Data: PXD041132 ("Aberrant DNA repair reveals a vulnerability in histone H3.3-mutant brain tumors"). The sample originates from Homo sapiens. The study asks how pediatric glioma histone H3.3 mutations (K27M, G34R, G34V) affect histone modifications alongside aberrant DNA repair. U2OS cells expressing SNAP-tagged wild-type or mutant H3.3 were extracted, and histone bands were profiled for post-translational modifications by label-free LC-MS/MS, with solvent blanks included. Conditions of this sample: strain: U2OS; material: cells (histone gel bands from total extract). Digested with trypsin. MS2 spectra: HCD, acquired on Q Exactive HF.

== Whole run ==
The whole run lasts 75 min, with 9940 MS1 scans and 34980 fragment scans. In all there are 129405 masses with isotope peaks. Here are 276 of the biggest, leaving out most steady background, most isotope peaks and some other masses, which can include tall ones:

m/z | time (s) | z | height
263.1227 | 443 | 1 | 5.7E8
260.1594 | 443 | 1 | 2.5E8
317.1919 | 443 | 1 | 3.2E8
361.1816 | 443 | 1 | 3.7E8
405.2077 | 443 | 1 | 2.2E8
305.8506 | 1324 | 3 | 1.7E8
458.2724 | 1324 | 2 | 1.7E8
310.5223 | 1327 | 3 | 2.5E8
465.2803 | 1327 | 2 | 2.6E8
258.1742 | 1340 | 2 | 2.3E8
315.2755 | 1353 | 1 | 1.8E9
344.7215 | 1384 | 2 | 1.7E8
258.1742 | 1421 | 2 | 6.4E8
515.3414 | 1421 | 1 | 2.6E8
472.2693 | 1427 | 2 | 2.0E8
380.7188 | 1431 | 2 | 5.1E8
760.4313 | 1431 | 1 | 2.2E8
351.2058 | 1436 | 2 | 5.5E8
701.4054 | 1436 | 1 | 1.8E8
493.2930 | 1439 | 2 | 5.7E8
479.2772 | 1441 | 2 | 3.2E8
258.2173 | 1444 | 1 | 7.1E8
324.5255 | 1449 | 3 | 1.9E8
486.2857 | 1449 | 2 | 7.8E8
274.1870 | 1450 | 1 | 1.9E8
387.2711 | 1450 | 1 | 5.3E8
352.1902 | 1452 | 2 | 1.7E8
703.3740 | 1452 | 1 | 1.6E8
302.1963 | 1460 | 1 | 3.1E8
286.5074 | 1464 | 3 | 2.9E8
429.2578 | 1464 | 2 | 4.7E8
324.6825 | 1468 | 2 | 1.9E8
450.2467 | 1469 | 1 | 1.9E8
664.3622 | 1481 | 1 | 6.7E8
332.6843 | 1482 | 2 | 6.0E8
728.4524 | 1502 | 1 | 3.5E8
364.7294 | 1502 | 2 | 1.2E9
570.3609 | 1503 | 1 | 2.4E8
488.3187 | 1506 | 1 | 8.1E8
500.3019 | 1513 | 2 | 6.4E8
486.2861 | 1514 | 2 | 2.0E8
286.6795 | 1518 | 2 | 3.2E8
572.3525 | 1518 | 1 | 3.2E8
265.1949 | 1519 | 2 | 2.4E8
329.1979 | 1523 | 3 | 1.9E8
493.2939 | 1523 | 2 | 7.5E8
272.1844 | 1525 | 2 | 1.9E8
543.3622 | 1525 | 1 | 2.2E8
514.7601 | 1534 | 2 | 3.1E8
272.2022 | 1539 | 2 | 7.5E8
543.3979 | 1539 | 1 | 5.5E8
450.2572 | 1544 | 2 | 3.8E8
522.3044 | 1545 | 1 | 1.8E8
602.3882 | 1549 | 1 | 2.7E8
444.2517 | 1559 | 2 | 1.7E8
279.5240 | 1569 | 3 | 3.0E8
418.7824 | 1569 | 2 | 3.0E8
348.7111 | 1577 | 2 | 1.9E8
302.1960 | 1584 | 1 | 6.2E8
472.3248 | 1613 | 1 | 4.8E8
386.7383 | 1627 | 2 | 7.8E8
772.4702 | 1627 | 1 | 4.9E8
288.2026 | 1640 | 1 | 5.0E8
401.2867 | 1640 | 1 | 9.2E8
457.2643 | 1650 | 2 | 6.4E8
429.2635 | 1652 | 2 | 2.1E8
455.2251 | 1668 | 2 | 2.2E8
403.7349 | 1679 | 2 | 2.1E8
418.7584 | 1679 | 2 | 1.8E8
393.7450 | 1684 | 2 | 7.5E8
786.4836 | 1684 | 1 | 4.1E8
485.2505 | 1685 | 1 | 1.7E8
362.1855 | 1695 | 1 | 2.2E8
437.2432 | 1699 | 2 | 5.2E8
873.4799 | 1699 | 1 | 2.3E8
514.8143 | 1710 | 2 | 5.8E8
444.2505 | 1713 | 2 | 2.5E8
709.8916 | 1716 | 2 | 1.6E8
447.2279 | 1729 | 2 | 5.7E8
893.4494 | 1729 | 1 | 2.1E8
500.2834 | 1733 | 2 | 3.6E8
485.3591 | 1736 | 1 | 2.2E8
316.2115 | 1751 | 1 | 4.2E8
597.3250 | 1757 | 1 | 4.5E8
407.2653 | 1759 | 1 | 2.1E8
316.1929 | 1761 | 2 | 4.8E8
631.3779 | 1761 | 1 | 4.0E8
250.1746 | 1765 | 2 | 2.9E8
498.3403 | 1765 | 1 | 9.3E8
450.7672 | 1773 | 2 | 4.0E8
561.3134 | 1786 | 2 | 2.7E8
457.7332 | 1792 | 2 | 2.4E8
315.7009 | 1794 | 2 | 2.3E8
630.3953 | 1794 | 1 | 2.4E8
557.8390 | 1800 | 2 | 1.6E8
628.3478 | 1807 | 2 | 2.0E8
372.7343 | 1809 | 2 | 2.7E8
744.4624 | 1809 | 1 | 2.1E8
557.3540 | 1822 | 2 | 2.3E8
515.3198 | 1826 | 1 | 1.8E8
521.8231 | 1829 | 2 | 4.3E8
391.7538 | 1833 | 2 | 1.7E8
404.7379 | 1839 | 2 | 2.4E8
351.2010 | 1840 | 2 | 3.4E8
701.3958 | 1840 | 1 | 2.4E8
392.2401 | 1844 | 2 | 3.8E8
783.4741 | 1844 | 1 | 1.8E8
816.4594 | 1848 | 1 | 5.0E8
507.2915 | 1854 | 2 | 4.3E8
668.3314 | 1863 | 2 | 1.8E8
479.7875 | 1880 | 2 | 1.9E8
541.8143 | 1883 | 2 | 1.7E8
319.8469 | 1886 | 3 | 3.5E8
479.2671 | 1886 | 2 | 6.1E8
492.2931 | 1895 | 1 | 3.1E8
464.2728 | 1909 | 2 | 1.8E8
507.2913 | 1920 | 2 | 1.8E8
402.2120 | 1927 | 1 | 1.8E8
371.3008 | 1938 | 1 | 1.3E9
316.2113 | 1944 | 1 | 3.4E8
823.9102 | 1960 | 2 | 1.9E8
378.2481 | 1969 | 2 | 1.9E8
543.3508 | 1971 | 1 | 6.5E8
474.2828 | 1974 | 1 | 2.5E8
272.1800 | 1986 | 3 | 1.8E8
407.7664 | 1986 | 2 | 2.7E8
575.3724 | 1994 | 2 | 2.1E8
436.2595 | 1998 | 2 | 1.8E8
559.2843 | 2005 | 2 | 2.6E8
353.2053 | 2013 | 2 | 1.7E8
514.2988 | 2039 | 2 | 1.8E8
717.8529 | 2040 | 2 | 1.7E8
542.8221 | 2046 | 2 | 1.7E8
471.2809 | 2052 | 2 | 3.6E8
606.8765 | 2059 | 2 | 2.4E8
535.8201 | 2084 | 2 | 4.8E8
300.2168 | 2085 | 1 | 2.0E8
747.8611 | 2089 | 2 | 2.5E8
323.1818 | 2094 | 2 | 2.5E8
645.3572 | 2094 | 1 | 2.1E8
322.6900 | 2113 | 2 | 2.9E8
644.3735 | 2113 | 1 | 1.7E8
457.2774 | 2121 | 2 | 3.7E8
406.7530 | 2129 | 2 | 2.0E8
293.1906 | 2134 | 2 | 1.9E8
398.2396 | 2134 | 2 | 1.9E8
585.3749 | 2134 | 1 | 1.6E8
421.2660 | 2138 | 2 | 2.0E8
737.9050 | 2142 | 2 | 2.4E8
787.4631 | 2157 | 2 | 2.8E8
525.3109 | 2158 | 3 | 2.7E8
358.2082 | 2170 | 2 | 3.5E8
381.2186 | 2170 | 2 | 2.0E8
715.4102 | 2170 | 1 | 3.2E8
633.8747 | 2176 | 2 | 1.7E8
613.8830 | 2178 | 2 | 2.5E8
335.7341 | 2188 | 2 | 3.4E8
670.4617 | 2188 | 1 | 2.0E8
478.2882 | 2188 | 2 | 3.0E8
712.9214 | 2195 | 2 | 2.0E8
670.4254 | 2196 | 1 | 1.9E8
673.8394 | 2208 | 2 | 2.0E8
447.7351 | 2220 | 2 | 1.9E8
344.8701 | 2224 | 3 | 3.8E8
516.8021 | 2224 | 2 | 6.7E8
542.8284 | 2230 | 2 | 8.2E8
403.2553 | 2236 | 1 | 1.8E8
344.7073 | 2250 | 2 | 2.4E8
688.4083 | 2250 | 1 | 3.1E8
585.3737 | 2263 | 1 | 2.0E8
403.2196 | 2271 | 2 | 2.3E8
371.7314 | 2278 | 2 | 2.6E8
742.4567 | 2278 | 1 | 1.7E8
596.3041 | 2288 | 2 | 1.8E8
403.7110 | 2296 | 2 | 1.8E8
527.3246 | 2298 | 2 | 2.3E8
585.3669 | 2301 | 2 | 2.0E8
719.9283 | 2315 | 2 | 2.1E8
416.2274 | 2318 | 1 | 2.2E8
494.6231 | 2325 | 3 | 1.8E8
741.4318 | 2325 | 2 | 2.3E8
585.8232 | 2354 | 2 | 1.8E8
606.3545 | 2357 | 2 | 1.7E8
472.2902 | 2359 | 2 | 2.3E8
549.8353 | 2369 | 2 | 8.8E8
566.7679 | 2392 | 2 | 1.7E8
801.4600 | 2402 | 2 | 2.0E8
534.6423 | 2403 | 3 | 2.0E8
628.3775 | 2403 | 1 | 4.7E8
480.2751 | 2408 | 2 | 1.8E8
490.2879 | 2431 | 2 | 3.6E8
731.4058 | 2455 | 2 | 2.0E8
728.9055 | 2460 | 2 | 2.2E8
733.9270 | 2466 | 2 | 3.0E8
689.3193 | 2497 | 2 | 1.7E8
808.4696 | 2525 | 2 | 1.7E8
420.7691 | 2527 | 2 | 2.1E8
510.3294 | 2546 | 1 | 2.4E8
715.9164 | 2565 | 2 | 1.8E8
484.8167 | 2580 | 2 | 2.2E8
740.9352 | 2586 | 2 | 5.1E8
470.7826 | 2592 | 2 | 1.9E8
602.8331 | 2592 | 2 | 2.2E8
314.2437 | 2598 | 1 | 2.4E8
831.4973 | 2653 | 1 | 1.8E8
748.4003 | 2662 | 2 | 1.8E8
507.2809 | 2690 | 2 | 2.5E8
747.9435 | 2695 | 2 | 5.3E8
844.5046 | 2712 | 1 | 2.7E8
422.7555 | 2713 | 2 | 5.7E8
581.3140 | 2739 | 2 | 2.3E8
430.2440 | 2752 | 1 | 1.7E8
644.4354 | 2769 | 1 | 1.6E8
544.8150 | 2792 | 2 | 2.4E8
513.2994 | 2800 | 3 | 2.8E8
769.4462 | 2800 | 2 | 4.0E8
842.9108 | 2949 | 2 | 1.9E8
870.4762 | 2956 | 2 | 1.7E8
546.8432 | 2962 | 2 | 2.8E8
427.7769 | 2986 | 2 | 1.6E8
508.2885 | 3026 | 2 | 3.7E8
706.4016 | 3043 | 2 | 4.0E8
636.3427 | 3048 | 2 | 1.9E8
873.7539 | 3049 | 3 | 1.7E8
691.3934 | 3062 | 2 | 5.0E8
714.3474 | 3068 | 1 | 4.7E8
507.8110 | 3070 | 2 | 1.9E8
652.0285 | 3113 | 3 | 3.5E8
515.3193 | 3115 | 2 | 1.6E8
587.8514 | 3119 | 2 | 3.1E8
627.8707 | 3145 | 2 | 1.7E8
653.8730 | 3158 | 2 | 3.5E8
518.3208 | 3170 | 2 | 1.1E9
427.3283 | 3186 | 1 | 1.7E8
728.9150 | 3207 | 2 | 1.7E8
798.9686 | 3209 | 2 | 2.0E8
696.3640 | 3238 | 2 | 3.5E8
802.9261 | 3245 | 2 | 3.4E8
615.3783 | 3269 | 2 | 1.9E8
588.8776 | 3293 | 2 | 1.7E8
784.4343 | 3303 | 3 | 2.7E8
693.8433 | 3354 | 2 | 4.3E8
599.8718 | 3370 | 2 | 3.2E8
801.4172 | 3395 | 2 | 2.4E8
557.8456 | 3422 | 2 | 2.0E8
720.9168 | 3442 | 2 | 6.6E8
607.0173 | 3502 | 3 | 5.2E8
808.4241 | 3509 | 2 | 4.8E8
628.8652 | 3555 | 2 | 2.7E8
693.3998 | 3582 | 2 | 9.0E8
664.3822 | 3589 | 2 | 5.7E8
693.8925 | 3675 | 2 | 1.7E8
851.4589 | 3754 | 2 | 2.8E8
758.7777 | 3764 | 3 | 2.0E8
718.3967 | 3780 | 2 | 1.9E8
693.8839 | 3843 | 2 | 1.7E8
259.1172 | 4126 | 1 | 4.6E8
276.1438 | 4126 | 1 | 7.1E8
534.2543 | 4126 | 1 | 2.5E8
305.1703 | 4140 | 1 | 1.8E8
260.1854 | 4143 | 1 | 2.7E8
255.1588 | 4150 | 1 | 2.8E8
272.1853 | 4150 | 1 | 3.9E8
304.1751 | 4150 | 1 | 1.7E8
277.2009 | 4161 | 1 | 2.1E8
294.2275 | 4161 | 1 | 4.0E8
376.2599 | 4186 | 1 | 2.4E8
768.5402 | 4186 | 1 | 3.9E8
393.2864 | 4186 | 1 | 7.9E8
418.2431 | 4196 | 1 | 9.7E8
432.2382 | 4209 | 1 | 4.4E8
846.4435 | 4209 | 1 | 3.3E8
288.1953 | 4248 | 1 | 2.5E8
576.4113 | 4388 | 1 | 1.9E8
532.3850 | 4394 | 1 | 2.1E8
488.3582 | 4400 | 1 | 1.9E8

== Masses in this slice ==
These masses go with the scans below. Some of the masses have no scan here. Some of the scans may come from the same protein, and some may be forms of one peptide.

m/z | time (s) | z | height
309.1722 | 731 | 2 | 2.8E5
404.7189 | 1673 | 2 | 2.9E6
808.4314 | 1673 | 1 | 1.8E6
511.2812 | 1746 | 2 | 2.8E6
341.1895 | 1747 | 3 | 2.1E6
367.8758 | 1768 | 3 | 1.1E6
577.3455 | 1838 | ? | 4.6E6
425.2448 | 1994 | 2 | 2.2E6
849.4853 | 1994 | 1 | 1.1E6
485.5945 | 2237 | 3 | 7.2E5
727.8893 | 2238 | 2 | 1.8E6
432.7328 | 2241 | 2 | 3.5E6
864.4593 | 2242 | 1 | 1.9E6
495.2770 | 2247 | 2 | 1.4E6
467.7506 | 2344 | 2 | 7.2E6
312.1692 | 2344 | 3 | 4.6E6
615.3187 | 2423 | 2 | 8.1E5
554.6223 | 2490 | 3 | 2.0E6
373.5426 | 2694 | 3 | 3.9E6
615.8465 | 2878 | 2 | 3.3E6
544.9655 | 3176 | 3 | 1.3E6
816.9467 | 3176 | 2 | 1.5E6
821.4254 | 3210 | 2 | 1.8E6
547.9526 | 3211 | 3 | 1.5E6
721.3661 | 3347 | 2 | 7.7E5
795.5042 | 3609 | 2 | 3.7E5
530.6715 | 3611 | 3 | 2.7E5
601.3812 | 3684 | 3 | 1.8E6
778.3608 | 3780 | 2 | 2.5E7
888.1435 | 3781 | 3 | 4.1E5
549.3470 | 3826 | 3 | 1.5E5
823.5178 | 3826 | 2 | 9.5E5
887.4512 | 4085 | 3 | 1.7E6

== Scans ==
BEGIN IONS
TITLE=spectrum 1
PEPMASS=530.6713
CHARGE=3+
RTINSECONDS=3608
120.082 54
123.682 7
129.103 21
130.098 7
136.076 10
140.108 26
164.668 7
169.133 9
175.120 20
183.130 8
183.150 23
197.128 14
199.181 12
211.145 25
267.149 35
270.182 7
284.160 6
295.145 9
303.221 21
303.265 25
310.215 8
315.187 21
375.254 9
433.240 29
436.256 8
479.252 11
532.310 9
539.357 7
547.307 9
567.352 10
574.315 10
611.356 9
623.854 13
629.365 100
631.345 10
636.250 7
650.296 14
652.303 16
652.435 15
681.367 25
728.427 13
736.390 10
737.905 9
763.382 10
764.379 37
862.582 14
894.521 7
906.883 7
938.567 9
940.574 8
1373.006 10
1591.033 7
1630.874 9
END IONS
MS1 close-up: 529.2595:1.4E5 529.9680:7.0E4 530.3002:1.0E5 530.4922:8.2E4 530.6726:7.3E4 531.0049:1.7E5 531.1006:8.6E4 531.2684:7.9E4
Match: LKLPSIPLVPVSAQK
Match probability: 99%
Interpreted peaks: 433.240 = y(4), 532.310 = y(5), 629.365 = y(6), 315.187 = y(6) 2+, 728.427 = y(7), 938.567 = y(9), 539.357 = b(5), 270.182 = b(5) 2+, 652.435 = b(6), 375.254 = b(7) 2+, 862.582 = b(8), 129.103 = y(1)-H2O, 611.356 = y(6)-H2O, 169.133 = b(3)-H2O 2+, 284.160 = internal PVS, 310.215 = internal PLV

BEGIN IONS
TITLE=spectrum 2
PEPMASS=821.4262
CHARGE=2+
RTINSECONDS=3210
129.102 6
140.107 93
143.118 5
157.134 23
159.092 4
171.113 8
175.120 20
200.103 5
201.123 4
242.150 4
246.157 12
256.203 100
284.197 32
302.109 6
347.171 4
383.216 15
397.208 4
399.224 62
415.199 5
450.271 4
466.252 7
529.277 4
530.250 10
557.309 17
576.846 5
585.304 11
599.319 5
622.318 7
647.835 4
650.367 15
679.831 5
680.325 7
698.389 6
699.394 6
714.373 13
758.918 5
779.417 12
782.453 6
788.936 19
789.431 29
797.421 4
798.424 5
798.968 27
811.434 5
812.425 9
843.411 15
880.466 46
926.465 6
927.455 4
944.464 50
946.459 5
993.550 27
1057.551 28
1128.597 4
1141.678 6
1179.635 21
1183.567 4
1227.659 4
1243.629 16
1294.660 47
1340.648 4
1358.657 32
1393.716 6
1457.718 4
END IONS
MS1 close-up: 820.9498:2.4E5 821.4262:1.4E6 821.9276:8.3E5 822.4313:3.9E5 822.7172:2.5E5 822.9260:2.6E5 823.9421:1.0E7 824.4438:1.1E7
Match: K[Propionyl]VDWLTEK[Propionyl]M[Oxidation]HAR
Match probability: 90%
Interpreted peaks: 175.120 = y(1), 246.157 = y(2), 383.216 = y(3), 530.250 = y(4), 714.373 = y(5), 843.411 = y(6), 944.464 = y(7), 1057.551 = y(8), 529.277 = y(8) 2+, 1243.629 = y(9), 622.318 = y(9) 2+, 1358.657 = y(10), 679.831 = y(10) 2+, 1457.718 = y(11), 284.197 = b(2), 399.224 = b(3), 585.304 = b(4), 698.389 = b(5), 466.252 = y(4)-CH4SO, 779.417 = y(6)-CH4SO, 880.466 = y(7)-CH4SO, 993.550 = y(8)-CH4SO, 1179.635 = y(9)-CH4SO, 1294.660 = y(10)-CH4SO, 1340.648 = y(10)-H2O, 647.835 = y(10)-CH4SO 2+, 1393.716 = y(11)-CH4SO, 157.134 = a(1), 256.203 = a(2), 557.309 = a(4), 789.431 = precursor-CH4SO 2+, 812.425 = precursor-H2O 2+, 415.199 = internal DWL, 159.092 = immonium W

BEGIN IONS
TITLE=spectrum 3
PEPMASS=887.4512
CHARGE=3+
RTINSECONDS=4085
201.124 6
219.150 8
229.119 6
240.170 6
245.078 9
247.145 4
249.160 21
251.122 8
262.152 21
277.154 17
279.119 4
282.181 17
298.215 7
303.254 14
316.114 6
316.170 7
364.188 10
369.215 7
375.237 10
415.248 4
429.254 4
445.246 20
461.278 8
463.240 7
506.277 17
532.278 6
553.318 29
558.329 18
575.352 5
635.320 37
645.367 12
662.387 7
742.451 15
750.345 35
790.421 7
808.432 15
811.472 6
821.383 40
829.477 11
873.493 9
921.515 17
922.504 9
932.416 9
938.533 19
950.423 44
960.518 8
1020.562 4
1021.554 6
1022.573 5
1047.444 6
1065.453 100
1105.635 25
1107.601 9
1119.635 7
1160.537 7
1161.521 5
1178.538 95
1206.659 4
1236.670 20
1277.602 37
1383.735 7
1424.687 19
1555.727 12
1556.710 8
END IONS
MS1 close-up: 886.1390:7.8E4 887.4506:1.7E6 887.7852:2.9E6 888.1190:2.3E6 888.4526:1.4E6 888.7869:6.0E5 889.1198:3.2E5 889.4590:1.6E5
Match: YLSPK[Propionyl]YIK[Propionyl]MFVLDEADEMLSR
Match probability: 85%
Alternatives: none of these (confidence 15%)
Interpreted peaks: 262.152 = y(2), 375.237 = y(3), 506.277 = y(4), 635.320 = y(5), 750.345 = y(6), 821.383 = y(7), 950.423 = y(8), 1065.453 = y(9), 1178.538 = y(10), 1277.602 = y(11), 1424.687 = y(12), 1555.727 = y(13), 277.154 = b(2), 364.188 = b(3), 645.367 = b(5), 808.432 = b(6), 921.515 = b(7), 1105.635 = b(8), 553.318 = b(8) 2+, 1236.670 = b(9), 1383.735 = b(10), 932.416 = y(8)-H2O, 1047.444 = y(9)-H2O, 1160.537 = y(10)-H2O, 1161.521 = y(10)-NH3, 790.421 = b(6)-H2O, 249.160 = a(2), 201.124 = internal LS, 219.150 = internal FV-CO, 229.119 = internal LD, 245.078 = internal DE, 247.145 = internal FV, 251.122 = internal MF-CO, 279.119 = internal MF, 282.181 = internal PK[Propionyl], 298.215 = internal IK[Propionyl], 316.114 = internal DEA, 316.170 = internal K[Propionyl]M, 369.215 = internal SPK[Propionyl], 429.254 = internal IK[Propionyl]M, 445.246 = internal PK[Propionyl]Y, 461.278 = internal K[Propionyl]YI, 463.240 = internal K[Propionyl]MF, 532.278 = internal SPK[Propionyl]Y, 558.329 = internal PK[Propionyl]YI, 742.451 = internal PK[Propionyl]YIK[Propionyl], 873.493 = internal PK[Propionyl]YIK[Propionyl]M

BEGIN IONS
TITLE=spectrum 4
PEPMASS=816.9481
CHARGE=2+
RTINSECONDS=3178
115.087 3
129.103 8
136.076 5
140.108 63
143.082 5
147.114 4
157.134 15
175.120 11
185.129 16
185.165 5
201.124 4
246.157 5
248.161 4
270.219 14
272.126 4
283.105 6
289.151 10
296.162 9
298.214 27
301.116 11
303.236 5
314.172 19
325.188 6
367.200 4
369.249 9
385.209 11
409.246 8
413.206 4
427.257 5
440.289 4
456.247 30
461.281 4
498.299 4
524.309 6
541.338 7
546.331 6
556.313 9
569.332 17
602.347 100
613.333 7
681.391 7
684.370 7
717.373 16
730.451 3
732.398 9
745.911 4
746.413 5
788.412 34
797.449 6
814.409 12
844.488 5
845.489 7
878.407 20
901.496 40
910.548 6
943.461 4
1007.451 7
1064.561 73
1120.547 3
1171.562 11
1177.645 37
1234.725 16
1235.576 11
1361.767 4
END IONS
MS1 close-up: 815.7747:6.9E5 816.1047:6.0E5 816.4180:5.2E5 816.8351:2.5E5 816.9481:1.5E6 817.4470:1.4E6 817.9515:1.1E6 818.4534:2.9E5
Match: AAEK[Propionyl]LYLADPMKAR
Match probability: 90%
Interpreted peaks: 175.120 = y(1), 246.157 = y(2), 602.347 = y(5), 717.373 = y(6), 788.412 = y(7), 901.496 = y(8), 1064.561 = y(9), 1177.645 = y(10), 1361.767 = y(11), 681.391 = y(11) 2+, 745.911 = y(12) 2+, 143.082 = b(2), 272.126 = b(3), 456.247 = b(4), 569.332 = b(5), 732.398 = b(6), 115.087 = a(2), 541.338 = a(5), 157.134 = internal LA-CO, 185.129 = internal LA, 270.219 = internal K[Propionyl]L-CO, 296.162 = internal EK[Propionyl]-H2O, 298.214 = internal K[Propionyl]L, 314.172 = internal EK[Propionyl], 367.200 = internal AEK[Propionyl]-H2O, 385.209 = internal AEK[Propionyl], 409.246 = internal EK[Propionyl]L-H2O, 427.257 = internal EK[Propionyl]L, 461.281 = internal K[Propionyl]LY, 136.076 = immonium Y, 746.413 = y(12) 2+ isotope

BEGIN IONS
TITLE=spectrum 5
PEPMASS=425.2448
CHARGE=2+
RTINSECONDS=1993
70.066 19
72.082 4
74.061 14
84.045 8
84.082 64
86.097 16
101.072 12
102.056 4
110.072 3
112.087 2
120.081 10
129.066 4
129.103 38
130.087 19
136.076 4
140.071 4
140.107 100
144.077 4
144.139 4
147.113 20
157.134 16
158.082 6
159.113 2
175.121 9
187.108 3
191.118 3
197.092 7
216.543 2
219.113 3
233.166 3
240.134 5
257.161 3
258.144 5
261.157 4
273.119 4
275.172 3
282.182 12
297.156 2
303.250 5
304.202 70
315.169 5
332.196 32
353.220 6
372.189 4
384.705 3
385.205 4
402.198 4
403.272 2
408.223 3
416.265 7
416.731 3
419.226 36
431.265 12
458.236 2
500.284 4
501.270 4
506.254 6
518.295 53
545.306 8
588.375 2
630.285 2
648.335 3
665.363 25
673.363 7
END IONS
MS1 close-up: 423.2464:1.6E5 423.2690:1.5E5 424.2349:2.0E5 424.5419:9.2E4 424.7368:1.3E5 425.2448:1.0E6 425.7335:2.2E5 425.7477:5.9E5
Match: K[Propionyl]FVSGQK
Match probability: 85%
Alternatives: none of these (confidence 15%)
Interpreted peaks: 147.113 = y(1), 275.172 = y(2), 419.226 = y(4), 665.363 = y(6), 332.196 = b(2), 431.265 = b(3), 518.295 = b(4), 129.103 = y(1)-H2O, 130.087 = y(1)-NH3, 257.161 = y(2)-H2O, 258.144 = y(2)-NH3, 402.198 = y(4)-NH3, 648.335 = y(6)-NH3, 315.169 = b(2)-NH3, 500.284 = b(4)-H2O, 501.270 = b(4)-NH3, 157.134 = a(1), 304.202 = a(2), 403.272 = a(3), 416.731 = precursor-NH3 2+, 159.113 = internal VS-CO, 187.108 = internal VS, 273.119 = internal SGQ, 372.189 = internal VSGQ, 72.082 = immonium V, 84.045 = immonium Q-NH3, 84.082 = immonium K-NH3, 101.072 = immonium Q, 120.081 = immonium F

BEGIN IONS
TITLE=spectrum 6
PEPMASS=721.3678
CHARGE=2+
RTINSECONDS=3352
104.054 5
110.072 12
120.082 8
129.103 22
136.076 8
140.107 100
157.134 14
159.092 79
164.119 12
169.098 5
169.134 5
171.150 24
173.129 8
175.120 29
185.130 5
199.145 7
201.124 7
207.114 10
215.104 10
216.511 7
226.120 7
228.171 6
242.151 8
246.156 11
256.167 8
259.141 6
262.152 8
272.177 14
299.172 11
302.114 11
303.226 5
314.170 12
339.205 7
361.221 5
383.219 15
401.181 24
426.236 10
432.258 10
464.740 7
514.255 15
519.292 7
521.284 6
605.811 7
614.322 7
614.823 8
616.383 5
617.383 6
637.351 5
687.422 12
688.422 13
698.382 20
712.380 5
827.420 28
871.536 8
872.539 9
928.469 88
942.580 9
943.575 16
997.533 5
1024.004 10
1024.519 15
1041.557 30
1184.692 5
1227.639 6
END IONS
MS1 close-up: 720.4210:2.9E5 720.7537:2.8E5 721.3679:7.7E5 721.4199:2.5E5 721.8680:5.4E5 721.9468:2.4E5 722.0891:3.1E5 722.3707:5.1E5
Compared with scan 2, the neutral mass is about 200.12 Da lighter. Recurring here: that scan's y(1), y(2) and y(3). Shifted by that mass: that scan's y(5) to 514.255 (y(4) here).
Match: VDWLTEK[Propionyl]MHAR
Match probability: 90%
Interpreted peaks: 175.120 = y(1), 246.156 = y(2), 383.219 = y(3), 514.255 = y(4), 698.382 = y(5), 827.420 = y(6), 1041.557 = y(8), 521.284 = y(8) 2+, 1227.639 = y(9), 614.322 = y(9) 2+, 215.104 = b(2), 401.181 = b(3), 928.469 = b(7), 464.740 = b(7) 2+, 1024.519 = y(8)-NH3, 605.811 = y(9)-NH3 2+, 302.114 = internal DW, 314.170 = internal EK[Propionyl], 104.054 = immonium M, 110.072 = immonium H, 159.092 = immonium W, 614.823 = y(9) 2+ isotope

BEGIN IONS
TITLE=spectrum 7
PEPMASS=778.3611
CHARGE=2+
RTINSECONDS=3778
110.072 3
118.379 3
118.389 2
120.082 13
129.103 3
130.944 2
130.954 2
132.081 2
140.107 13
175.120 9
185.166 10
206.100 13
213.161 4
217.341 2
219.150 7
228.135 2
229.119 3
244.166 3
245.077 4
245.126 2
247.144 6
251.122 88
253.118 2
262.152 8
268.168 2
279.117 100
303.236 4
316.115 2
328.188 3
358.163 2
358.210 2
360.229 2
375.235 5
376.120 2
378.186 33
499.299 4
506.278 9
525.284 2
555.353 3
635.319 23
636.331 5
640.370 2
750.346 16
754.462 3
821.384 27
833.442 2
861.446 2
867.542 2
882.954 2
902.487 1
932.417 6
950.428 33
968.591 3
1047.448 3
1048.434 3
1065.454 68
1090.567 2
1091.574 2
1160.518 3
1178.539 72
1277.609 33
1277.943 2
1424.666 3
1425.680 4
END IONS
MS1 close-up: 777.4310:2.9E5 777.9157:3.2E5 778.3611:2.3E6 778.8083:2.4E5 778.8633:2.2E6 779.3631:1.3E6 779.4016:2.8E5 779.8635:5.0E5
Against scan 3, the neutral mass is about 1104.62 Da lighter. Shared peaks include scan 3's y(5), y(6), y(7), y(8), y(9), y(10), y(11) and y(12). Shifted by that mass: scan 3's b(10) to 279.117 (b(2) here).
Match: MFVLDEADEMLSR
Match probability: 99%
Interpreted peaks: 175.120 = y(1), 262.152 = y(2), 375.235 = y(3), 506.278 = y(4), 635.319 = y(5), 750.346 = y(6), 821.384 = y(7), 950.428 = y(8), 1065.454 = y(9), 1178.539 = y(10), 1277.609 = y(11), 1424.666 = y(12), 279.117 = b(2), 378.186 = b(3), 245.126 = y(2)-NH3, 358.210 = y(3)-NH3, 932.417 = y(8)-H2O, 1047.448 = y(9)-H2O, 1048.434 = y(9)-NH3, 1160.518 = y(10)-H2O, 251.122 = a(2), 185.166 = internal VL-CO, 213.161 = internal VL, 219.150 = internal FV-CO, 229.119 = internal LD, 245.077 = internal DE, 247.144 = internal FV, 316.115 = internal DEA, 328.188 = internal VLD, 358.163 = internal LDE, 360.229 = internal FVL, 376.120 = internal DEM, 120.082 = immonium F, 1425.680 = y(12) isotope

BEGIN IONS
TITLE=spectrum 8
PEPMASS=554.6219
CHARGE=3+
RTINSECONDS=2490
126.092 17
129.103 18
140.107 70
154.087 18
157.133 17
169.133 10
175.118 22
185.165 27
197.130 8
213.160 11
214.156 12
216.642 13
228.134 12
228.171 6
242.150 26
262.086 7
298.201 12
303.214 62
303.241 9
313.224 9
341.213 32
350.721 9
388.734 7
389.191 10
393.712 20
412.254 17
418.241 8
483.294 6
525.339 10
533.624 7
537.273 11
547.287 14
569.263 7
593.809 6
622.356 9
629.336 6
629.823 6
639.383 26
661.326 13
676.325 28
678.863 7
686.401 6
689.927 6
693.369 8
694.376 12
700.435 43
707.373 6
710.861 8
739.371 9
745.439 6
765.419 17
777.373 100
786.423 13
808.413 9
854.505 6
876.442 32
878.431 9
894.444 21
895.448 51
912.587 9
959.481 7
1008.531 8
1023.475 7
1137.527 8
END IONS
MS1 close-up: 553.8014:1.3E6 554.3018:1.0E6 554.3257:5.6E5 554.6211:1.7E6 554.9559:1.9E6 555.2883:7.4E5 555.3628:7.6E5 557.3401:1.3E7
Match: [Propionyl]-KGVAINM[Oxidation]VTEEDKR
Match probability: 70%
Alternatives: K[Propionyl]GVAINM[Oxidation]VTEEDKR (confidence 15%)
The fragments leave the site open.
Interpreted peaks, taking the likeliest candidate: 175.118 = y(1), 303.214 = y(2), 418.241 = y(3), 547.287 = y(4), 676.325 = y(5), 777.373 = y(6), 389.191 = y(6) 2+, 876.442 = y(7), 1023.475 = y(8), 1137.527 = y(9), 569.263 = y(9) 2+, 661.326 = y(11) 2+, 710.861 = y(12) 2+, 739.371 = y(13) 2+, 242.150 = b(2), 341.213 = b(3), 412.254 = b(4), 525.339 = b(5), 639.383 = b(6), 786.423 = b(7), 393.712 = b(7) 2+, 959.481 = y(8)-CH4SO, 678.863 = y(12)-CH4SO 2+, 707.373 = y(13)-CH4SO 2+, 622.356 = b(6)-NH3, 157.133 = a(1), 214.156 = a(2), 313.224 = a(3), 228.134 = internal IN, 262.086 = internal NM[Oxidation]

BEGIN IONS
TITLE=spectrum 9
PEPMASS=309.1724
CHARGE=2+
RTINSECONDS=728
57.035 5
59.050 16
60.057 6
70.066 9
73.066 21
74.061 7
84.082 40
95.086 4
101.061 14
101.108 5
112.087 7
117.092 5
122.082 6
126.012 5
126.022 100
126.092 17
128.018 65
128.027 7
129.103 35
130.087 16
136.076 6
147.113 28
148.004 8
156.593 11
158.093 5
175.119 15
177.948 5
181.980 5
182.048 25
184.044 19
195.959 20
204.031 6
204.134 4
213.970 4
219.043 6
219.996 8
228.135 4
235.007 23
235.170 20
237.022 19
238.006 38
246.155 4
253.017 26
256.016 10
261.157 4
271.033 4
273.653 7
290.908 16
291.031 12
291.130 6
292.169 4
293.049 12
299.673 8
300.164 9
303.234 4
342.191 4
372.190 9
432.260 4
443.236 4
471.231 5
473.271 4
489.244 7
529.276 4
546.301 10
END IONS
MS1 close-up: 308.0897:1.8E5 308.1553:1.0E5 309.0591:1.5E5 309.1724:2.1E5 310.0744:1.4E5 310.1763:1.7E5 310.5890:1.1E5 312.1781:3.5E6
Match: unidentified

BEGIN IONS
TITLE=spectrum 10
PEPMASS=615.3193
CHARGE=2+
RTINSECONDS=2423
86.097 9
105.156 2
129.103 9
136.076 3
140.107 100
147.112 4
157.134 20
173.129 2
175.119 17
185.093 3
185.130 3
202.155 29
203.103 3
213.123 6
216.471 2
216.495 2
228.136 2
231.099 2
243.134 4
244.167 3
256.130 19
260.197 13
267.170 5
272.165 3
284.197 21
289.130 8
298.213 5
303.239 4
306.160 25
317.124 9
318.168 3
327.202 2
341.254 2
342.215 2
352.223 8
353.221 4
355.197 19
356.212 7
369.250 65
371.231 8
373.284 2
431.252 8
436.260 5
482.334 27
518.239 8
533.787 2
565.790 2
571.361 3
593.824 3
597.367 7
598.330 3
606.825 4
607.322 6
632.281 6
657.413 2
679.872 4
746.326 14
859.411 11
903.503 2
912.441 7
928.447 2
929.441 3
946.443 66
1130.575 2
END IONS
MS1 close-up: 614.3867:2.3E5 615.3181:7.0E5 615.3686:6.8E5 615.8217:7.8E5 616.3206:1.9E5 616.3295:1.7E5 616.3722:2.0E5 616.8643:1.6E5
Match: VK[Propionyl]SINNPDMR
Match probability: 90%
Interpreted peaks: 175.119 = y(1), 306.160 = y(2), 518.239 = y(4), 632.281 = y(5), 746.326 = y(6), 859.411 = y(7), 946.443 = y(8), 565.790 = y(9) 2+, 284.197 = b(2), 371.231 = b(3), 289.130 = y(2)-NH3, 267.170 = b(2)-NH3, 353.221 = b(3)-H2O, 86.097 = immonium L/I

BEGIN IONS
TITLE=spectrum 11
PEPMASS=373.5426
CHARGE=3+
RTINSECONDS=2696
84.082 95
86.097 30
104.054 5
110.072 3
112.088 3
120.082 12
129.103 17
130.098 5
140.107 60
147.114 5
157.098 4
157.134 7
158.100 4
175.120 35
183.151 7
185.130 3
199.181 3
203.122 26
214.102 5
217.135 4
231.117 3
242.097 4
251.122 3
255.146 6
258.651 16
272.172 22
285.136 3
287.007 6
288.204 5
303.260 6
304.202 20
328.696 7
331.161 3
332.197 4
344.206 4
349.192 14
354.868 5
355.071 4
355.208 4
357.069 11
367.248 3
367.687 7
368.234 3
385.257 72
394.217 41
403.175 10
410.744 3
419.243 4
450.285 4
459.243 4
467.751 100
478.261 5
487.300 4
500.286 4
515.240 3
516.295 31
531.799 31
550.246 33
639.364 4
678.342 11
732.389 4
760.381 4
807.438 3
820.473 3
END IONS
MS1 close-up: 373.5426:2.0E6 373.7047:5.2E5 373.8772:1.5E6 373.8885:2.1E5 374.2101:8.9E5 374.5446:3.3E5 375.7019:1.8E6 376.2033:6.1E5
Match: K[Propionyl]FMRDPIR
Match probability: 80%
Alternatives: [Propionyl]-KFMRDPIR (confidence 5%)
The fragments leave the site open.
Interpreted peaks, taking the likeliest candidate: 175.120 = y(1), 288.204 = y(2), 385.257 = y(3), 500.286 = y(4), 328.696 = y(5) 2+, 394.217 = y(6) 2+, 467.751 = y(7) 2+, 332.197 = b(2), 367.687 = b(5) 2+, 367.248 = y(3)-H2O, 368.234 = y(3)-NH3, 639.364 = y(5)-NH3, 157.134 = a(1), 304.202 = a(2), 403.175 = internal MRD, 550.246 = internal FMRD, 86.097 = immonium L/I, 104.054 = immonium M, 112.088 = immonium R-NH3, 120.082 = immonium F

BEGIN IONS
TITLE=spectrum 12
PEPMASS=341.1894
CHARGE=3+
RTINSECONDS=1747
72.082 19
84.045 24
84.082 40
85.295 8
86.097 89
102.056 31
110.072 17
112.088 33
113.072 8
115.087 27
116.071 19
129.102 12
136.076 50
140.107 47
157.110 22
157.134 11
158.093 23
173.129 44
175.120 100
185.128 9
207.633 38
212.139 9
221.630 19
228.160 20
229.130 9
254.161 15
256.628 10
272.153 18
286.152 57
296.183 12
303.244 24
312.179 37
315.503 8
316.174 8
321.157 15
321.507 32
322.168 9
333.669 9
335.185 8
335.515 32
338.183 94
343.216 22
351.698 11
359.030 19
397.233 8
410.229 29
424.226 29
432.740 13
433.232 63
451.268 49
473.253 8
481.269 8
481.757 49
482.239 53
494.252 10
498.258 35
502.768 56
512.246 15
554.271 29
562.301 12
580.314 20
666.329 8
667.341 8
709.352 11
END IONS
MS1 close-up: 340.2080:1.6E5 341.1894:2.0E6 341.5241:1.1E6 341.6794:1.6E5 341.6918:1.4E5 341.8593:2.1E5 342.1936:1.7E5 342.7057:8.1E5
Match: RREELYR
Match probability: 99%
Interpreted peaks: 175.120 = y(1), 338.183 = y(2), 451.268 = y(3), 580.314 = y(4), 709.352 = y(5), 433.232 = y(6) 2+, 157.110 = b(2) 2+, 221.630 = b(3) 2+, 286.152 = b(4) 2+, 424.226 = b(6) 2+, 158.093 = y(1)-NH3, 321.157 = y(2)-NH3, 562.301 = y(4)-H2O, 296.183 = b(2)-NH3, 554.271 = b(4)-NH3, 335.185 = precursor-H2O 3+, 335.515 = precursor-NH3 3+, 84.045 = immonium E-H2O, 86.097 = immonium L/I, 102.056 = immonium E, 112.088 = immonium R-NH3, 136.076 = immonium Y

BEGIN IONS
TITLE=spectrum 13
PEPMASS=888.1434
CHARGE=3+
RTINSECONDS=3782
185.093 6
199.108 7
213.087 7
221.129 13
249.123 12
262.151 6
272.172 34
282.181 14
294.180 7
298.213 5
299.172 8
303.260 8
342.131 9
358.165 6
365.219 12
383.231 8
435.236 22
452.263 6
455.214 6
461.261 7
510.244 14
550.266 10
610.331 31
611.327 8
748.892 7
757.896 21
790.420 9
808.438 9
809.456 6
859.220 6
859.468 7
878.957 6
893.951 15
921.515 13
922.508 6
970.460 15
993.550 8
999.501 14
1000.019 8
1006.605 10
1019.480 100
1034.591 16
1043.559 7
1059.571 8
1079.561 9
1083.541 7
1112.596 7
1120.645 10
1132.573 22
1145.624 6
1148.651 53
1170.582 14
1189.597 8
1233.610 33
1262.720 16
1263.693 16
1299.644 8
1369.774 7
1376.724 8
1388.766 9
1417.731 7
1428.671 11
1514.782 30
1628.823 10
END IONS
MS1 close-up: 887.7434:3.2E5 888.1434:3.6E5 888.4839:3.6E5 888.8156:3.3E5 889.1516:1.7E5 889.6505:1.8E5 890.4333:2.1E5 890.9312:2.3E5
Match: GRDPALPTLLNPK[Propionyl]TLPSGLDDYPR
Match probability: 90%
Interpreted peaks: 272.172 = y(2), 435.236 = y(3), 550.266 = y(4), 1019.480 = y(9), 510.244 = y(9) 2+, 1132.573 = y(10), 1233.610 = y(11), 1417.731 = y(12), 1514.782 = y(13), 757.896 = y(13) 2+, 1628.823 = y(14), 249.123 = b(5) 2+, 610.331 = b(6), 808.438 = b(8), 921.515 = b(9), 461.261 = b(9) 2+, 1034.591 = b(10), 1148.651 = b(11), 748.892 = y(13)-H2O 2+, 790.420 = b(8)-H2O, 1006.605 = a(10), 1120.645 = a(11), 185.093 = internal PS, 199.108 = internal PT, 213.087 = internal DP, 282.181 = internal PK[Propionyl], 365.219 = internal PK[Propionyl]T-H2O, 383.231 = internal PK[Propionyl]T

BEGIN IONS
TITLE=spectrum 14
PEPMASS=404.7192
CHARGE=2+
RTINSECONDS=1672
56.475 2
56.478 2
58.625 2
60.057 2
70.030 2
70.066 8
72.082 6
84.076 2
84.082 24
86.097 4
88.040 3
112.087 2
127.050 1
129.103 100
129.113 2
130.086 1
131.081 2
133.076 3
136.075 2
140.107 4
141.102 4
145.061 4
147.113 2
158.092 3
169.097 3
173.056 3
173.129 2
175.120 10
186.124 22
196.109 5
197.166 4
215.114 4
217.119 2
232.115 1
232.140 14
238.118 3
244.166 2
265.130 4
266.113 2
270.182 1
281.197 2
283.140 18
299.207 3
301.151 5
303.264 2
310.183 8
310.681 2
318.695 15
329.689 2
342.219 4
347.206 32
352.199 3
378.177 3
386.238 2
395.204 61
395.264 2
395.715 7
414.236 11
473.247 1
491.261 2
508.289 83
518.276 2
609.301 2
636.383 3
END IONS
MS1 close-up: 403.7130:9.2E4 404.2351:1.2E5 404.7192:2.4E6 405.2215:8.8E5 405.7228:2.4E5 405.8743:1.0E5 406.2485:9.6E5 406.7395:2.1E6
Match: DGKLYGR
Match probability: 99%
Interpreted peaks: 175.120 = y(1), 232.140 = y(2), 395.204 = y(3), 508.289 = y(4), 636.383 = y(5), 318.695 = y(5) 2+, 347.206 = y(6) 2+, 173.056 = b(2), 301.151 = b(3), 414.236 = b(4), 158.092 = y(1)-NH3, 215.114 = y(2)-NH3, 378.177 = y(3)-NH3, 491.261 = y(4)-NH3, 310.183 = y(5)-NH3 2+, 283.140 = b(3)-H2O, 88.040 = a(1), 145.061 = a(2), 386.238 = a(4), 395.715 = precursor-H2O 2+, 186.124 = internal GK, 299.207 = internal GKL, 84.082 = immonium K-NH3, 86.097 = immonium L/I, 112.087 = immonium R-NH3, 129.113 = immonium R, 136.075 = immonium Y

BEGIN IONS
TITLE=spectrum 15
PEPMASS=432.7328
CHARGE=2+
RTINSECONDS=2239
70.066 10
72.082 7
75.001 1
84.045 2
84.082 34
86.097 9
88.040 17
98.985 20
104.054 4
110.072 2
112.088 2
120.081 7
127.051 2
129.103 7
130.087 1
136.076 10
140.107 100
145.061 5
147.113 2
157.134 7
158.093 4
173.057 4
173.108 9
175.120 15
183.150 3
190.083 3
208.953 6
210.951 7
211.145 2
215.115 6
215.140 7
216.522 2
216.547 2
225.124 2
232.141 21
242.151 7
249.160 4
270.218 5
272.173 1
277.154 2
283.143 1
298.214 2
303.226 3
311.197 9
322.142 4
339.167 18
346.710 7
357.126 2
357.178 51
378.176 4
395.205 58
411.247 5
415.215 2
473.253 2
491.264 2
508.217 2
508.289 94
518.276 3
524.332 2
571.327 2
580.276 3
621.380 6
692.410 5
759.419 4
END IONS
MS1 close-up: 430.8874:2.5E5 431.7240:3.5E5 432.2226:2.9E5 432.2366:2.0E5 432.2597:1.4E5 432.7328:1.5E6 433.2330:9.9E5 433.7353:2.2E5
Compared with scan 14, this peptide measures about 56.03 Da heavier. The peaks in common include that scan's b(2), y(1), y(2), y(3) and y(4). Shifted by that mass, divided by the ion's charge: scan 14's b(3) to 357.178, y(5) to 692.410, y(5) 2+ to 346.710.
Match: DGK[Propionyl]LYGR
Match probability: 90%
Interpreted peaks: 175.120 = y(1), 232.141 = y(2), 395.205 = y(3), 508.289 = y(4), 692.410 = y(5), 346.710 = y(5) 2+, 173.057 = b(2), 357.178 = b(3), 158.093 = y(1)-NH3, 215.115 = y(2)-NH3, 378.176 = y(3)-NH3, 491.264 = y(4)-NH3, 339.167 = b(3)-H2O, 88.040 = a(1), 145.061 = a(2), 242.151 = internal GK[Propionyl], 249.160 = internal LY-CO, 270.218 = internal K[Propionyl]L-CO, 277.154 = internal LY, 298.214 = internal K[Propionyl]L, 86.097 = immonium L/I, 112.088 = immonium R-NH3, 136.076 = immonium Y

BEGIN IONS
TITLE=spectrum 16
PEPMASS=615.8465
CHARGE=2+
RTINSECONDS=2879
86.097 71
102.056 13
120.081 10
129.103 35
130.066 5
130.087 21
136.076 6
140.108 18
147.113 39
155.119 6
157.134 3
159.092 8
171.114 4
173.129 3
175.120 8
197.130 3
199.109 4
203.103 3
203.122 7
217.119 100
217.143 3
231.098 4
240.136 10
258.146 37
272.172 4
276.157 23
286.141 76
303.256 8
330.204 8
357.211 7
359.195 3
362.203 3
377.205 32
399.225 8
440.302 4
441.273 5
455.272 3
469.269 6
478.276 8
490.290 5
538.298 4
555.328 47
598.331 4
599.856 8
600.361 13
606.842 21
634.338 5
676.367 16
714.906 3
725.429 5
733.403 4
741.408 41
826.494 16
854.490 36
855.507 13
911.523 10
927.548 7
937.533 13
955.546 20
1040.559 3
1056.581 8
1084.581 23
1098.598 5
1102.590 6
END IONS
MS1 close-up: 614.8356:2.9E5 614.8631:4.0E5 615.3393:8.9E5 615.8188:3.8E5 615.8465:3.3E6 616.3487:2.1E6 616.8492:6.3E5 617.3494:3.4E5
Match: RK[Propionyl]VDWLTEK
Match probability: 90%
Interpreted peaks: 147.113 = y(1), 276.157 = y(2), 377.205 = y(3), 490.290 = y(4), 676.367 = y(5), 440.302 = b(3), 555.328 = b(4), 741.408 = b(5), 854.490 = b(6), 955.546 = b(7), 478.276 = b(7) 2+, 1084.581 = b(8), 129.103 = y(1)-H2O, 130.087 = y(1)-NH3, 258.146 = y(2)-H2O, 359.195 = y(3)-H2O, 1056.581 = y(8)-H2O, 538.298 = b(4)-NH3, 362.203 = b(5)-H2O 2+, 937.533 = b(7)-H2O, 469.269 = b(7)-H2O 2+, 826.494 = a(6), 927.548 = a(7), 606.842 = precursor-H2O 2+, 203.103 = internal TE-CO, 231.098 = internal TE, 399.225 = internal K[Propionyl]VD, 86.097 = immonium L/I, 102.056 = immonium E, 159.092 = immonium W

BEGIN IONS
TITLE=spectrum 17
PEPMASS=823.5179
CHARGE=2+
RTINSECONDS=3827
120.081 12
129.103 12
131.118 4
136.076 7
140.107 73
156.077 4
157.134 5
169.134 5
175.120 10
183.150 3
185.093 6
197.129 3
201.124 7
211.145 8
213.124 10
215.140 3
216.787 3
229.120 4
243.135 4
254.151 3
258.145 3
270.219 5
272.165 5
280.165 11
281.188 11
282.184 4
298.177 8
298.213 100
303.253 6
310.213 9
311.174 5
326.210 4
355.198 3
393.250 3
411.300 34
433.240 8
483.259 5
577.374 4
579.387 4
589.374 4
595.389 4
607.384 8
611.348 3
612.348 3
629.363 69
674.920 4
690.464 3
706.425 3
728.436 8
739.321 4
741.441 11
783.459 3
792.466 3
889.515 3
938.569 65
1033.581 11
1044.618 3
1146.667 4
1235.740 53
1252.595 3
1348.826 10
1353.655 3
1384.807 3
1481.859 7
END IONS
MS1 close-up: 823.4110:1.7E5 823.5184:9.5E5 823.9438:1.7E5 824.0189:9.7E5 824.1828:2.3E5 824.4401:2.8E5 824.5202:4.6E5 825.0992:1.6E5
Compared with scan 1, the neutral mass is about 56.03 Da heavier. The peaks in common include that scan's y(4), y(6), y(7) and y(9). Moved by the same mass: that scan's b(5) to 595.389.
Match: LK[Propionyl]LPSIPLVPVSAQK
Match probability: 90%
Interpreted peaks: 433.240 = y(4), 629.363 = y(6), 728.436 = y(7), 938.569 = y(9), 1235.740 = y(12), 1348.826 = y(13), 674.920 = y(13) 2+, 298.213 = b(2), 411.300 = b(3), 595.389 = b(5), 129.103 = y(1)-H2O, 258.145 = y(2)-NH3, 611.348 = y(6)-H2O, 281.188 = b(2)-NH3, 577.374 = b(5)-H2O, 690.464 = b(6)-H2O, 270.219 = a(2), 169.134 = internal VP-CO, 183.150 = internal LP-CO, 185.093 = internal PS, 197.129 = internal VP, 201.124 = internal SI, 211.145 = internal LP, 280.165 = internal LPS-H2O, 298.177 = internal LPS, 310.213 = internal PLV, 355.198 = internal PVSA, 483.259 = internal PVSAQ, 607.384 = internal PSIPLV

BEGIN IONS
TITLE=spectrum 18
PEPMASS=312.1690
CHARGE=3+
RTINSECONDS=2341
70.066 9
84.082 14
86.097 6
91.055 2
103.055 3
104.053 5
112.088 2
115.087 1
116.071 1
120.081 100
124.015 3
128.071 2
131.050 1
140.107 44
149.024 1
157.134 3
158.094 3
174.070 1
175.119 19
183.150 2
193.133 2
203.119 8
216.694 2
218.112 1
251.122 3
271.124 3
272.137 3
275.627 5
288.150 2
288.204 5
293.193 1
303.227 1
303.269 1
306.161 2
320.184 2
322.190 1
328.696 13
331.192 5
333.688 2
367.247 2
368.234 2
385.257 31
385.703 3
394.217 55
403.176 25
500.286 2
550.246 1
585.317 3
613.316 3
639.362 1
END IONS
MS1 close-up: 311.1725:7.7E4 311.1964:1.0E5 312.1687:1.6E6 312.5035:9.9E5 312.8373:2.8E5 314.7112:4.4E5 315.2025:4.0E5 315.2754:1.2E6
Match: FMRDPIR
Match probability: 99%
Interpreted peaks: 175.119 = y(1), 288.204 = y(2), 385.257 = y(3), 193.133 = y(3) 2+, 500.286 = y(4), 328.696 = y(5) 2+, 394.217 = y(6) 2+, 218.112 = b(3) 2+, 550.246 = b(4), 275.627 = b(4) 2+, 158.094 = y(1)-NH3, 367.247 = y(3)-H2O, 368.234 = y(3)-NH3, 639.362 = y(5)-NH3, 320.184 = y(5)-NH3 2+, 385.703 = y(6)-NH3 2+, 251.122 = a(2), 272.137 = internal RD, 288.150 = internal MR, 403.176 = internal MRD, 70.066 = immonium P, 86.097 = immonium L/I, 104.053 = immonium M, 112.088 = immonium R-NH3, 120.081 = immonium F

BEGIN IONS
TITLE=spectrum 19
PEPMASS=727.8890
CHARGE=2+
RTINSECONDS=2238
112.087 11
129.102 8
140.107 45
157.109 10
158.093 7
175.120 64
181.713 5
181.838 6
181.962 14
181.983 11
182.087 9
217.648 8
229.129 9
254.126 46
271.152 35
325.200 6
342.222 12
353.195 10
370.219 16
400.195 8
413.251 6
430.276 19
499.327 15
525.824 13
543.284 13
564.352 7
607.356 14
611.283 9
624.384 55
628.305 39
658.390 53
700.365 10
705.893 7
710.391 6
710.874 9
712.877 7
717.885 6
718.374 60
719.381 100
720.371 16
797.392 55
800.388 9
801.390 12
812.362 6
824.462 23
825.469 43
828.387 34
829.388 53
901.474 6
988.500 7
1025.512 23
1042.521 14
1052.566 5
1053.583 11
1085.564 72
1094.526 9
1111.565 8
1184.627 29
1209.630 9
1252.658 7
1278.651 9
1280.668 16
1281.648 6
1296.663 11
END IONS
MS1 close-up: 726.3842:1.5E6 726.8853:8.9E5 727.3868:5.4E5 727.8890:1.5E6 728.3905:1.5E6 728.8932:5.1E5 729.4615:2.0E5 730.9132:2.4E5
Match: NRVPSAGDVEK[Propionyl]AR
Match probability: 90%
Interpreted peaks: 175.120 = y(1), 430.276 = y(3), 658.390 = y(5), 901.474 = y(8), 988.500 = y(9), 1085.564 = y(10), 543.284 = y(10) 2+, 1184.627 = y(11), 271.152 = b(2), 370.219 = b(3), 797.392 = b(8), 1025.512 = b(10), 1209.630 = b(11), 1280.668 = b(12), 157.109 = y(1)-H2O, 158.093 = y(1)-NH3, 229.129 = y(2)-NH3, 413.251 = y(3)-NH3, 254.126 = b(2)-NH3, 353.195 = b(3)-NH3, 342.222 = a(3), 719.381 = precursor-NH3 2+, 112.087 = immonium R-NH3

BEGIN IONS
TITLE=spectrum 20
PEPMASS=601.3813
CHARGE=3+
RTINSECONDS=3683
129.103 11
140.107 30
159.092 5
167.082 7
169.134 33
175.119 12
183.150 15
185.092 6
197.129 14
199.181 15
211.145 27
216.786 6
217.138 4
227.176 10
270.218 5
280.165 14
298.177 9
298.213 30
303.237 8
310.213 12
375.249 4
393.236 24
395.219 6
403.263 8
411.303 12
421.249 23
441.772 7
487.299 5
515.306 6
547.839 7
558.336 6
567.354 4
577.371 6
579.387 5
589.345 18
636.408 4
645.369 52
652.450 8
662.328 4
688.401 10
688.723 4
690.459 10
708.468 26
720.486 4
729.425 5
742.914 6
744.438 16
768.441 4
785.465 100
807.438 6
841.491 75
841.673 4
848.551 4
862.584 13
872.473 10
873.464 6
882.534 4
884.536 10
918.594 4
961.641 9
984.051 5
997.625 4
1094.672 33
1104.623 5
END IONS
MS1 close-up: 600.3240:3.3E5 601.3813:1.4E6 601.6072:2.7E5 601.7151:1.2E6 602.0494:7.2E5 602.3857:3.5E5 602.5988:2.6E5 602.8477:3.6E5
Against scan 17, this peptide measures about 156.10 Da heavier. Recurring here: scan 17's b(2). Shifted by that mass: that scan's y(4) to 589.345 (y(5) here), y(6) to 785.465 (y(7) here), y(7) to 884.536 (y(8) here), y(9) to 1094.672 (y(10) here).
Match: LK[Propionyl]LPSIPLVPVSAQKR
Match probability: 80%
Alternatives: none of these (confidence 20%)
Interpreted peaks: 175.119 = y(1), 589.345 = y(5), 785.465 = y(7), 393.236 = y(7) 2+, 884.536 = y(8), 997.625 = y(9), 1094.672 = y(10), 547.839 = y(10) 2+, 298.213 = b(2), 708.468 = b(6), 403.263 = b(7) 2+, 768.441 = y(7)-NH3, 577.371 = b(5)-H2O, 690.459 = b(6)-H2O, 270.218 = a(2), 280.165 = internal LPS-H2O, 298.177 = internal LPS, 310.213 = internal PLV

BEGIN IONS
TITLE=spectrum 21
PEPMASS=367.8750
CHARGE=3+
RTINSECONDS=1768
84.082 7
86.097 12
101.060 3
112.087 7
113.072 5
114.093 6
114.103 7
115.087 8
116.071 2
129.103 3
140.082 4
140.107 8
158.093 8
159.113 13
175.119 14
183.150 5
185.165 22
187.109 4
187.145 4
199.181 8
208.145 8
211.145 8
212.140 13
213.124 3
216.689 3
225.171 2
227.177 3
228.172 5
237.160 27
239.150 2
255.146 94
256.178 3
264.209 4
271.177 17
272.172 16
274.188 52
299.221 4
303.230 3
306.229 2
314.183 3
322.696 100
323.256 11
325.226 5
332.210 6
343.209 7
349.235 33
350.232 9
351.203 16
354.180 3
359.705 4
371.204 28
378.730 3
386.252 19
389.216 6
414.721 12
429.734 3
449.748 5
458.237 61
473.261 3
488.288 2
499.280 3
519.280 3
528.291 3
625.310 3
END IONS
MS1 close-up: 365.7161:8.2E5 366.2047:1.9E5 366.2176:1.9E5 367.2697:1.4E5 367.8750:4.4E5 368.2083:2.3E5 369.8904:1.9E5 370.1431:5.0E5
Match: SVRDVRDVR
Match probability: 99%
Interpreted peaks: 175.119 = y(1), 274.188 = y(2), 389.216 = y(3), 322.696 = y(5) 2+, 187.109 = b(2), 343.209 = b(3), 458.237 = b(4), 414.721 = b(7) 2+, 158.093 = y(1)-NH3, 256.178 = y(2)-H2O, 371.204 = y(3)-H2O, 528.291 = y(4)-NH3, 314.183 = y(5)-NH3 2+, 449.748 = y(7)-NH3 2+, 499.280 = y(8)-NH3 2+, 159.113 = a(2), 112.087 = immonium R-NH3

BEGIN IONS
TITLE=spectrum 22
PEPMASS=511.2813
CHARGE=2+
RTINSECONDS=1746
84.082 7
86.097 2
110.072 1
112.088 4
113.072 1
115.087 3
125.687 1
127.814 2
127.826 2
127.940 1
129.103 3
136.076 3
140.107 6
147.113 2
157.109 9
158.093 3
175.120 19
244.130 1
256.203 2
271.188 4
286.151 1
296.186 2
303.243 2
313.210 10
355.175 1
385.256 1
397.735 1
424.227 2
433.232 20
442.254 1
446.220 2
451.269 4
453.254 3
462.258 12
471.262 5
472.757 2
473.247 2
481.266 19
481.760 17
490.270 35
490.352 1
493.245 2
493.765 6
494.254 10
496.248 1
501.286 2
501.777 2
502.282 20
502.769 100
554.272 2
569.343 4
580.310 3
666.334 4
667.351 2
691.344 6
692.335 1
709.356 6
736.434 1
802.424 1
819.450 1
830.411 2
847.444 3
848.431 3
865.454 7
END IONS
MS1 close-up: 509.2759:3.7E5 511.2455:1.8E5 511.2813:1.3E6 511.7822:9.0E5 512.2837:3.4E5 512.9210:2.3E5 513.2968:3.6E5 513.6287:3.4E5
Same neutral mass as scan 12, in a different charge state and at about the same time. Shared peaks include scan 12's b(4) 2+, b(6) 2+, y(1), y(3), y(4), y(5) and y(6) 2+.
Match: RREELYR
Match probability: 99%
Interpreted peaks: 175.120 = y(1), 451.269 = y(3), 580.310 = y(4), 709.356 = y(5), 865.454 = y(6), 433.232 = y(6) 2+, 313.210 = b(2), 442.254 = b(3), 286.151 = b(4) 2+, 847.444 = b(6), 424.227 = b(6) 2+, 157.109 = y(1)-H2O, 158.093 = y(1)-NH3, 691.344 = y(5)-H2O, 692.335 = y(5)-NH3, 848.431 = y(6)-NH3, 296.186 = b(2)-NH3, 554.272 = b(4)-NH3, 667.351 = b(5)-NH3, 830.411 = b(6)-NH3, 819.450 = a(6), 502.282 = precursor-H2O 2+, 502.769 = precursor-NH3 2+, 86.097 = immonium L/I, 112.088 = immonium R-NH3, 136.076 = immonium Y

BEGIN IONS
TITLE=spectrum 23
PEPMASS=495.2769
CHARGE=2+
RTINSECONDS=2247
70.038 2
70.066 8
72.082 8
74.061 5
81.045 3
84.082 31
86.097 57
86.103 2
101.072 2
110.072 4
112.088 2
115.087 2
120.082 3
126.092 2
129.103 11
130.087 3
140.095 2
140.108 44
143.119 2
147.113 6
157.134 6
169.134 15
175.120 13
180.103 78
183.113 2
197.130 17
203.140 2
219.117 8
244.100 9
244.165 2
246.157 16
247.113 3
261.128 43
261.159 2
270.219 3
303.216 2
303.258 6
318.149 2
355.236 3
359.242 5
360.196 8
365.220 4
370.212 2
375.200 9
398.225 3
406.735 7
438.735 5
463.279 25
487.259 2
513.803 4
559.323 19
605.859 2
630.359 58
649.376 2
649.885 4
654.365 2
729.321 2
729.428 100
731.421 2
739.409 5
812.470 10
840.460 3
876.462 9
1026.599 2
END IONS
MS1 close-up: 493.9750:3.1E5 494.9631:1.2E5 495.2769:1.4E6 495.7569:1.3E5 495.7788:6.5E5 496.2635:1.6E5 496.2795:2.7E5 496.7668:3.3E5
Match: LM[Oxidation]VAK[Propionyl]EAR
Match probability: 90%
Interpreted peaks: 175.120 = y(1), 246.157 = y(2), 375.200 = y(3), 559.323 = y(4), 630.359 = y(5), 729.428 = y(6), 365.220 = y(6) 2+, 876.462 = y(7), 438.735 = y(7) 2+, 261.128 = b(2), 360.196 = b(3), 812.470 = y(7)-CH4SO, 406.735 = y(7)-CH4SO 2+, 197.130 = b(2)-CH4SO, 463.279 = precursor-CH4SO 2+, 219.117 = internal M[Oxidation]V-CO, 247.113 = internal M[Oxidation]V, 318.149 = internal M[Oxidation]VA, 355.236 = internal VAK[Propionyl], 72.082 = immonium V, 86.097 = immonium L/I, 112.088 = immonium R-NH3

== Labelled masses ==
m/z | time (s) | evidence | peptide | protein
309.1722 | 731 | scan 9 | unlabelled | -
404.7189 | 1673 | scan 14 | DGKLYGR | CNDP2 (or a close relative)
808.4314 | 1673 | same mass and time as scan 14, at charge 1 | DGKLYGR | CNDP2 (or a close relative)
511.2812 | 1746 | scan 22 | RREELYR | NCOA5
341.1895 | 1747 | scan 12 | RREELYR | NCOA5
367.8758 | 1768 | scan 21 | SVRDVRDVR | NCOA5
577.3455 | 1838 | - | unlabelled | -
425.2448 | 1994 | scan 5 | K[Propionyl]FVSGQK | UQCRC2
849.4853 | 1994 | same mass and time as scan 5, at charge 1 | K[Propionyl]FVSGQK | UQCRC2
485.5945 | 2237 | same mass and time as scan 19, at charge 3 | NRVPSAGDVEK[Propionyl]AR | TOMM34
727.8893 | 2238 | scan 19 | NRVPSAGDVEK[Propionyl]AR | TOMM34
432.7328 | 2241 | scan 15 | DGK[Propionyl]LYGR | CNDP2 (or a close relative)
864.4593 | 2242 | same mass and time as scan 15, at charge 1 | DGK[Propionyl]LYGR | CNDP2 (or a close relative)
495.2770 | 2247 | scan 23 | LM[Oxidation]VAK[Propionyl]EAR | SRP9
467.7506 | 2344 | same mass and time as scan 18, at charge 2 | FMRDPIR | EIF4A1 (or a close relative)
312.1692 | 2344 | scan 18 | FMRDPIR | EIF4A1 (or a close relative)
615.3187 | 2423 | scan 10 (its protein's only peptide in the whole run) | VK[Propionyl]SINNPDMR | ACLY (rests on one peptide)
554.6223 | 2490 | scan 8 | [Propionyl]-KGVAINM[Oxidation]VTEEDKR (site uncertain) | EIF4A1
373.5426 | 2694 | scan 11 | K[Propionyl]FMRDPIR (site uncertain) | EIF4A1 (or a close relative)
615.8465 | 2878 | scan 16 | RK[Propionyl]VDWLTEK | EIF4A1 (or a close relative)
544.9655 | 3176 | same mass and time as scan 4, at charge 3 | AAEK[Propionyl]LYLADPMKAR | SRP9
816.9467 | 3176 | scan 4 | AAEK[Propionyl]LYLADPMKAR | SRP9
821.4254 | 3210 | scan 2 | K[Propionyl]VDWLTEK[Propionyl]M[Oxidation]HAR | EIF4A1 (or a close relative)
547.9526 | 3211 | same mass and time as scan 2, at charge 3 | K[Propionyl]VDWLTEK[Propionyl]M[Oxidation]HAR | EIF4A1 (or a close relative)
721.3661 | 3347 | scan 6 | VDWLTEK[Propionyl]MHAR | EIF4A1 (or a close relative)
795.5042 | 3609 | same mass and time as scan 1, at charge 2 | LKLPSIPLVPVSAQK | TOMM34
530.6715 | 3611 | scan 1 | LKLPSIPLVPVSAQK | TOMM34
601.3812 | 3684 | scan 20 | LK[Propionyl]LPSIPLVPVSAQKR (uncertain) | TOMM34, if the peptide is right
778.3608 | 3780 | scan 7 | MFVLDEADEMLSR | EIF4A1 (or a close relative)
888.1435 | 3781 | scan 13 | GRDPALPTLLNPK[Propionyl]TLPSGLDDYPR | MOGS
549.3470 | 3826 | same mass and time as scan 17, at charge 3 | LK[Propionyl]LPSIPLVPVSAQK | TOMM34
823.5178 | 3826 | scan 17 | LK[Propionyl]LPSIPLVPVSAQK | TOMM34
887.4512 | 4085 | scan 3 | YLSPK[Propionyl]YIK[Propionyl]MFVLDEADEMLSR | EIF4A1

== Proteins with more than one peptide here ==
- Scans 1, 17 and 19: 2 peptides of Mitochondrial import receptor subunit TOM34 (TOMM34, Q15785). These scans cover residues 142-156 and 182-194 of its 309 residues. Scan 20 may belong here too.
- Scans 2, 3, 6, 7, 8, 11, 16 and 18: 8 peptides of Eukaryotic initiation factor 4A-I (EIF4A1, P60842). These scans cover residues 170-190, 226-233, 283-295 and 369-382 of its 406 residues. 6 of the peptides could also come from a close relative.
- Scans 4 and 23: 2 peptides of Signal recognition particle 9 kDa protein (SRP9, P49458). These scans cover residues 13-26 and 72-79 of its 86 residues.
- Scans 12, 21 and 22: 2 peptides of Nuclear receptor coactivator 5 (NCOA5, Q9HCD5). These scans cover residues 77-85 and 176-182 of its 579 residues.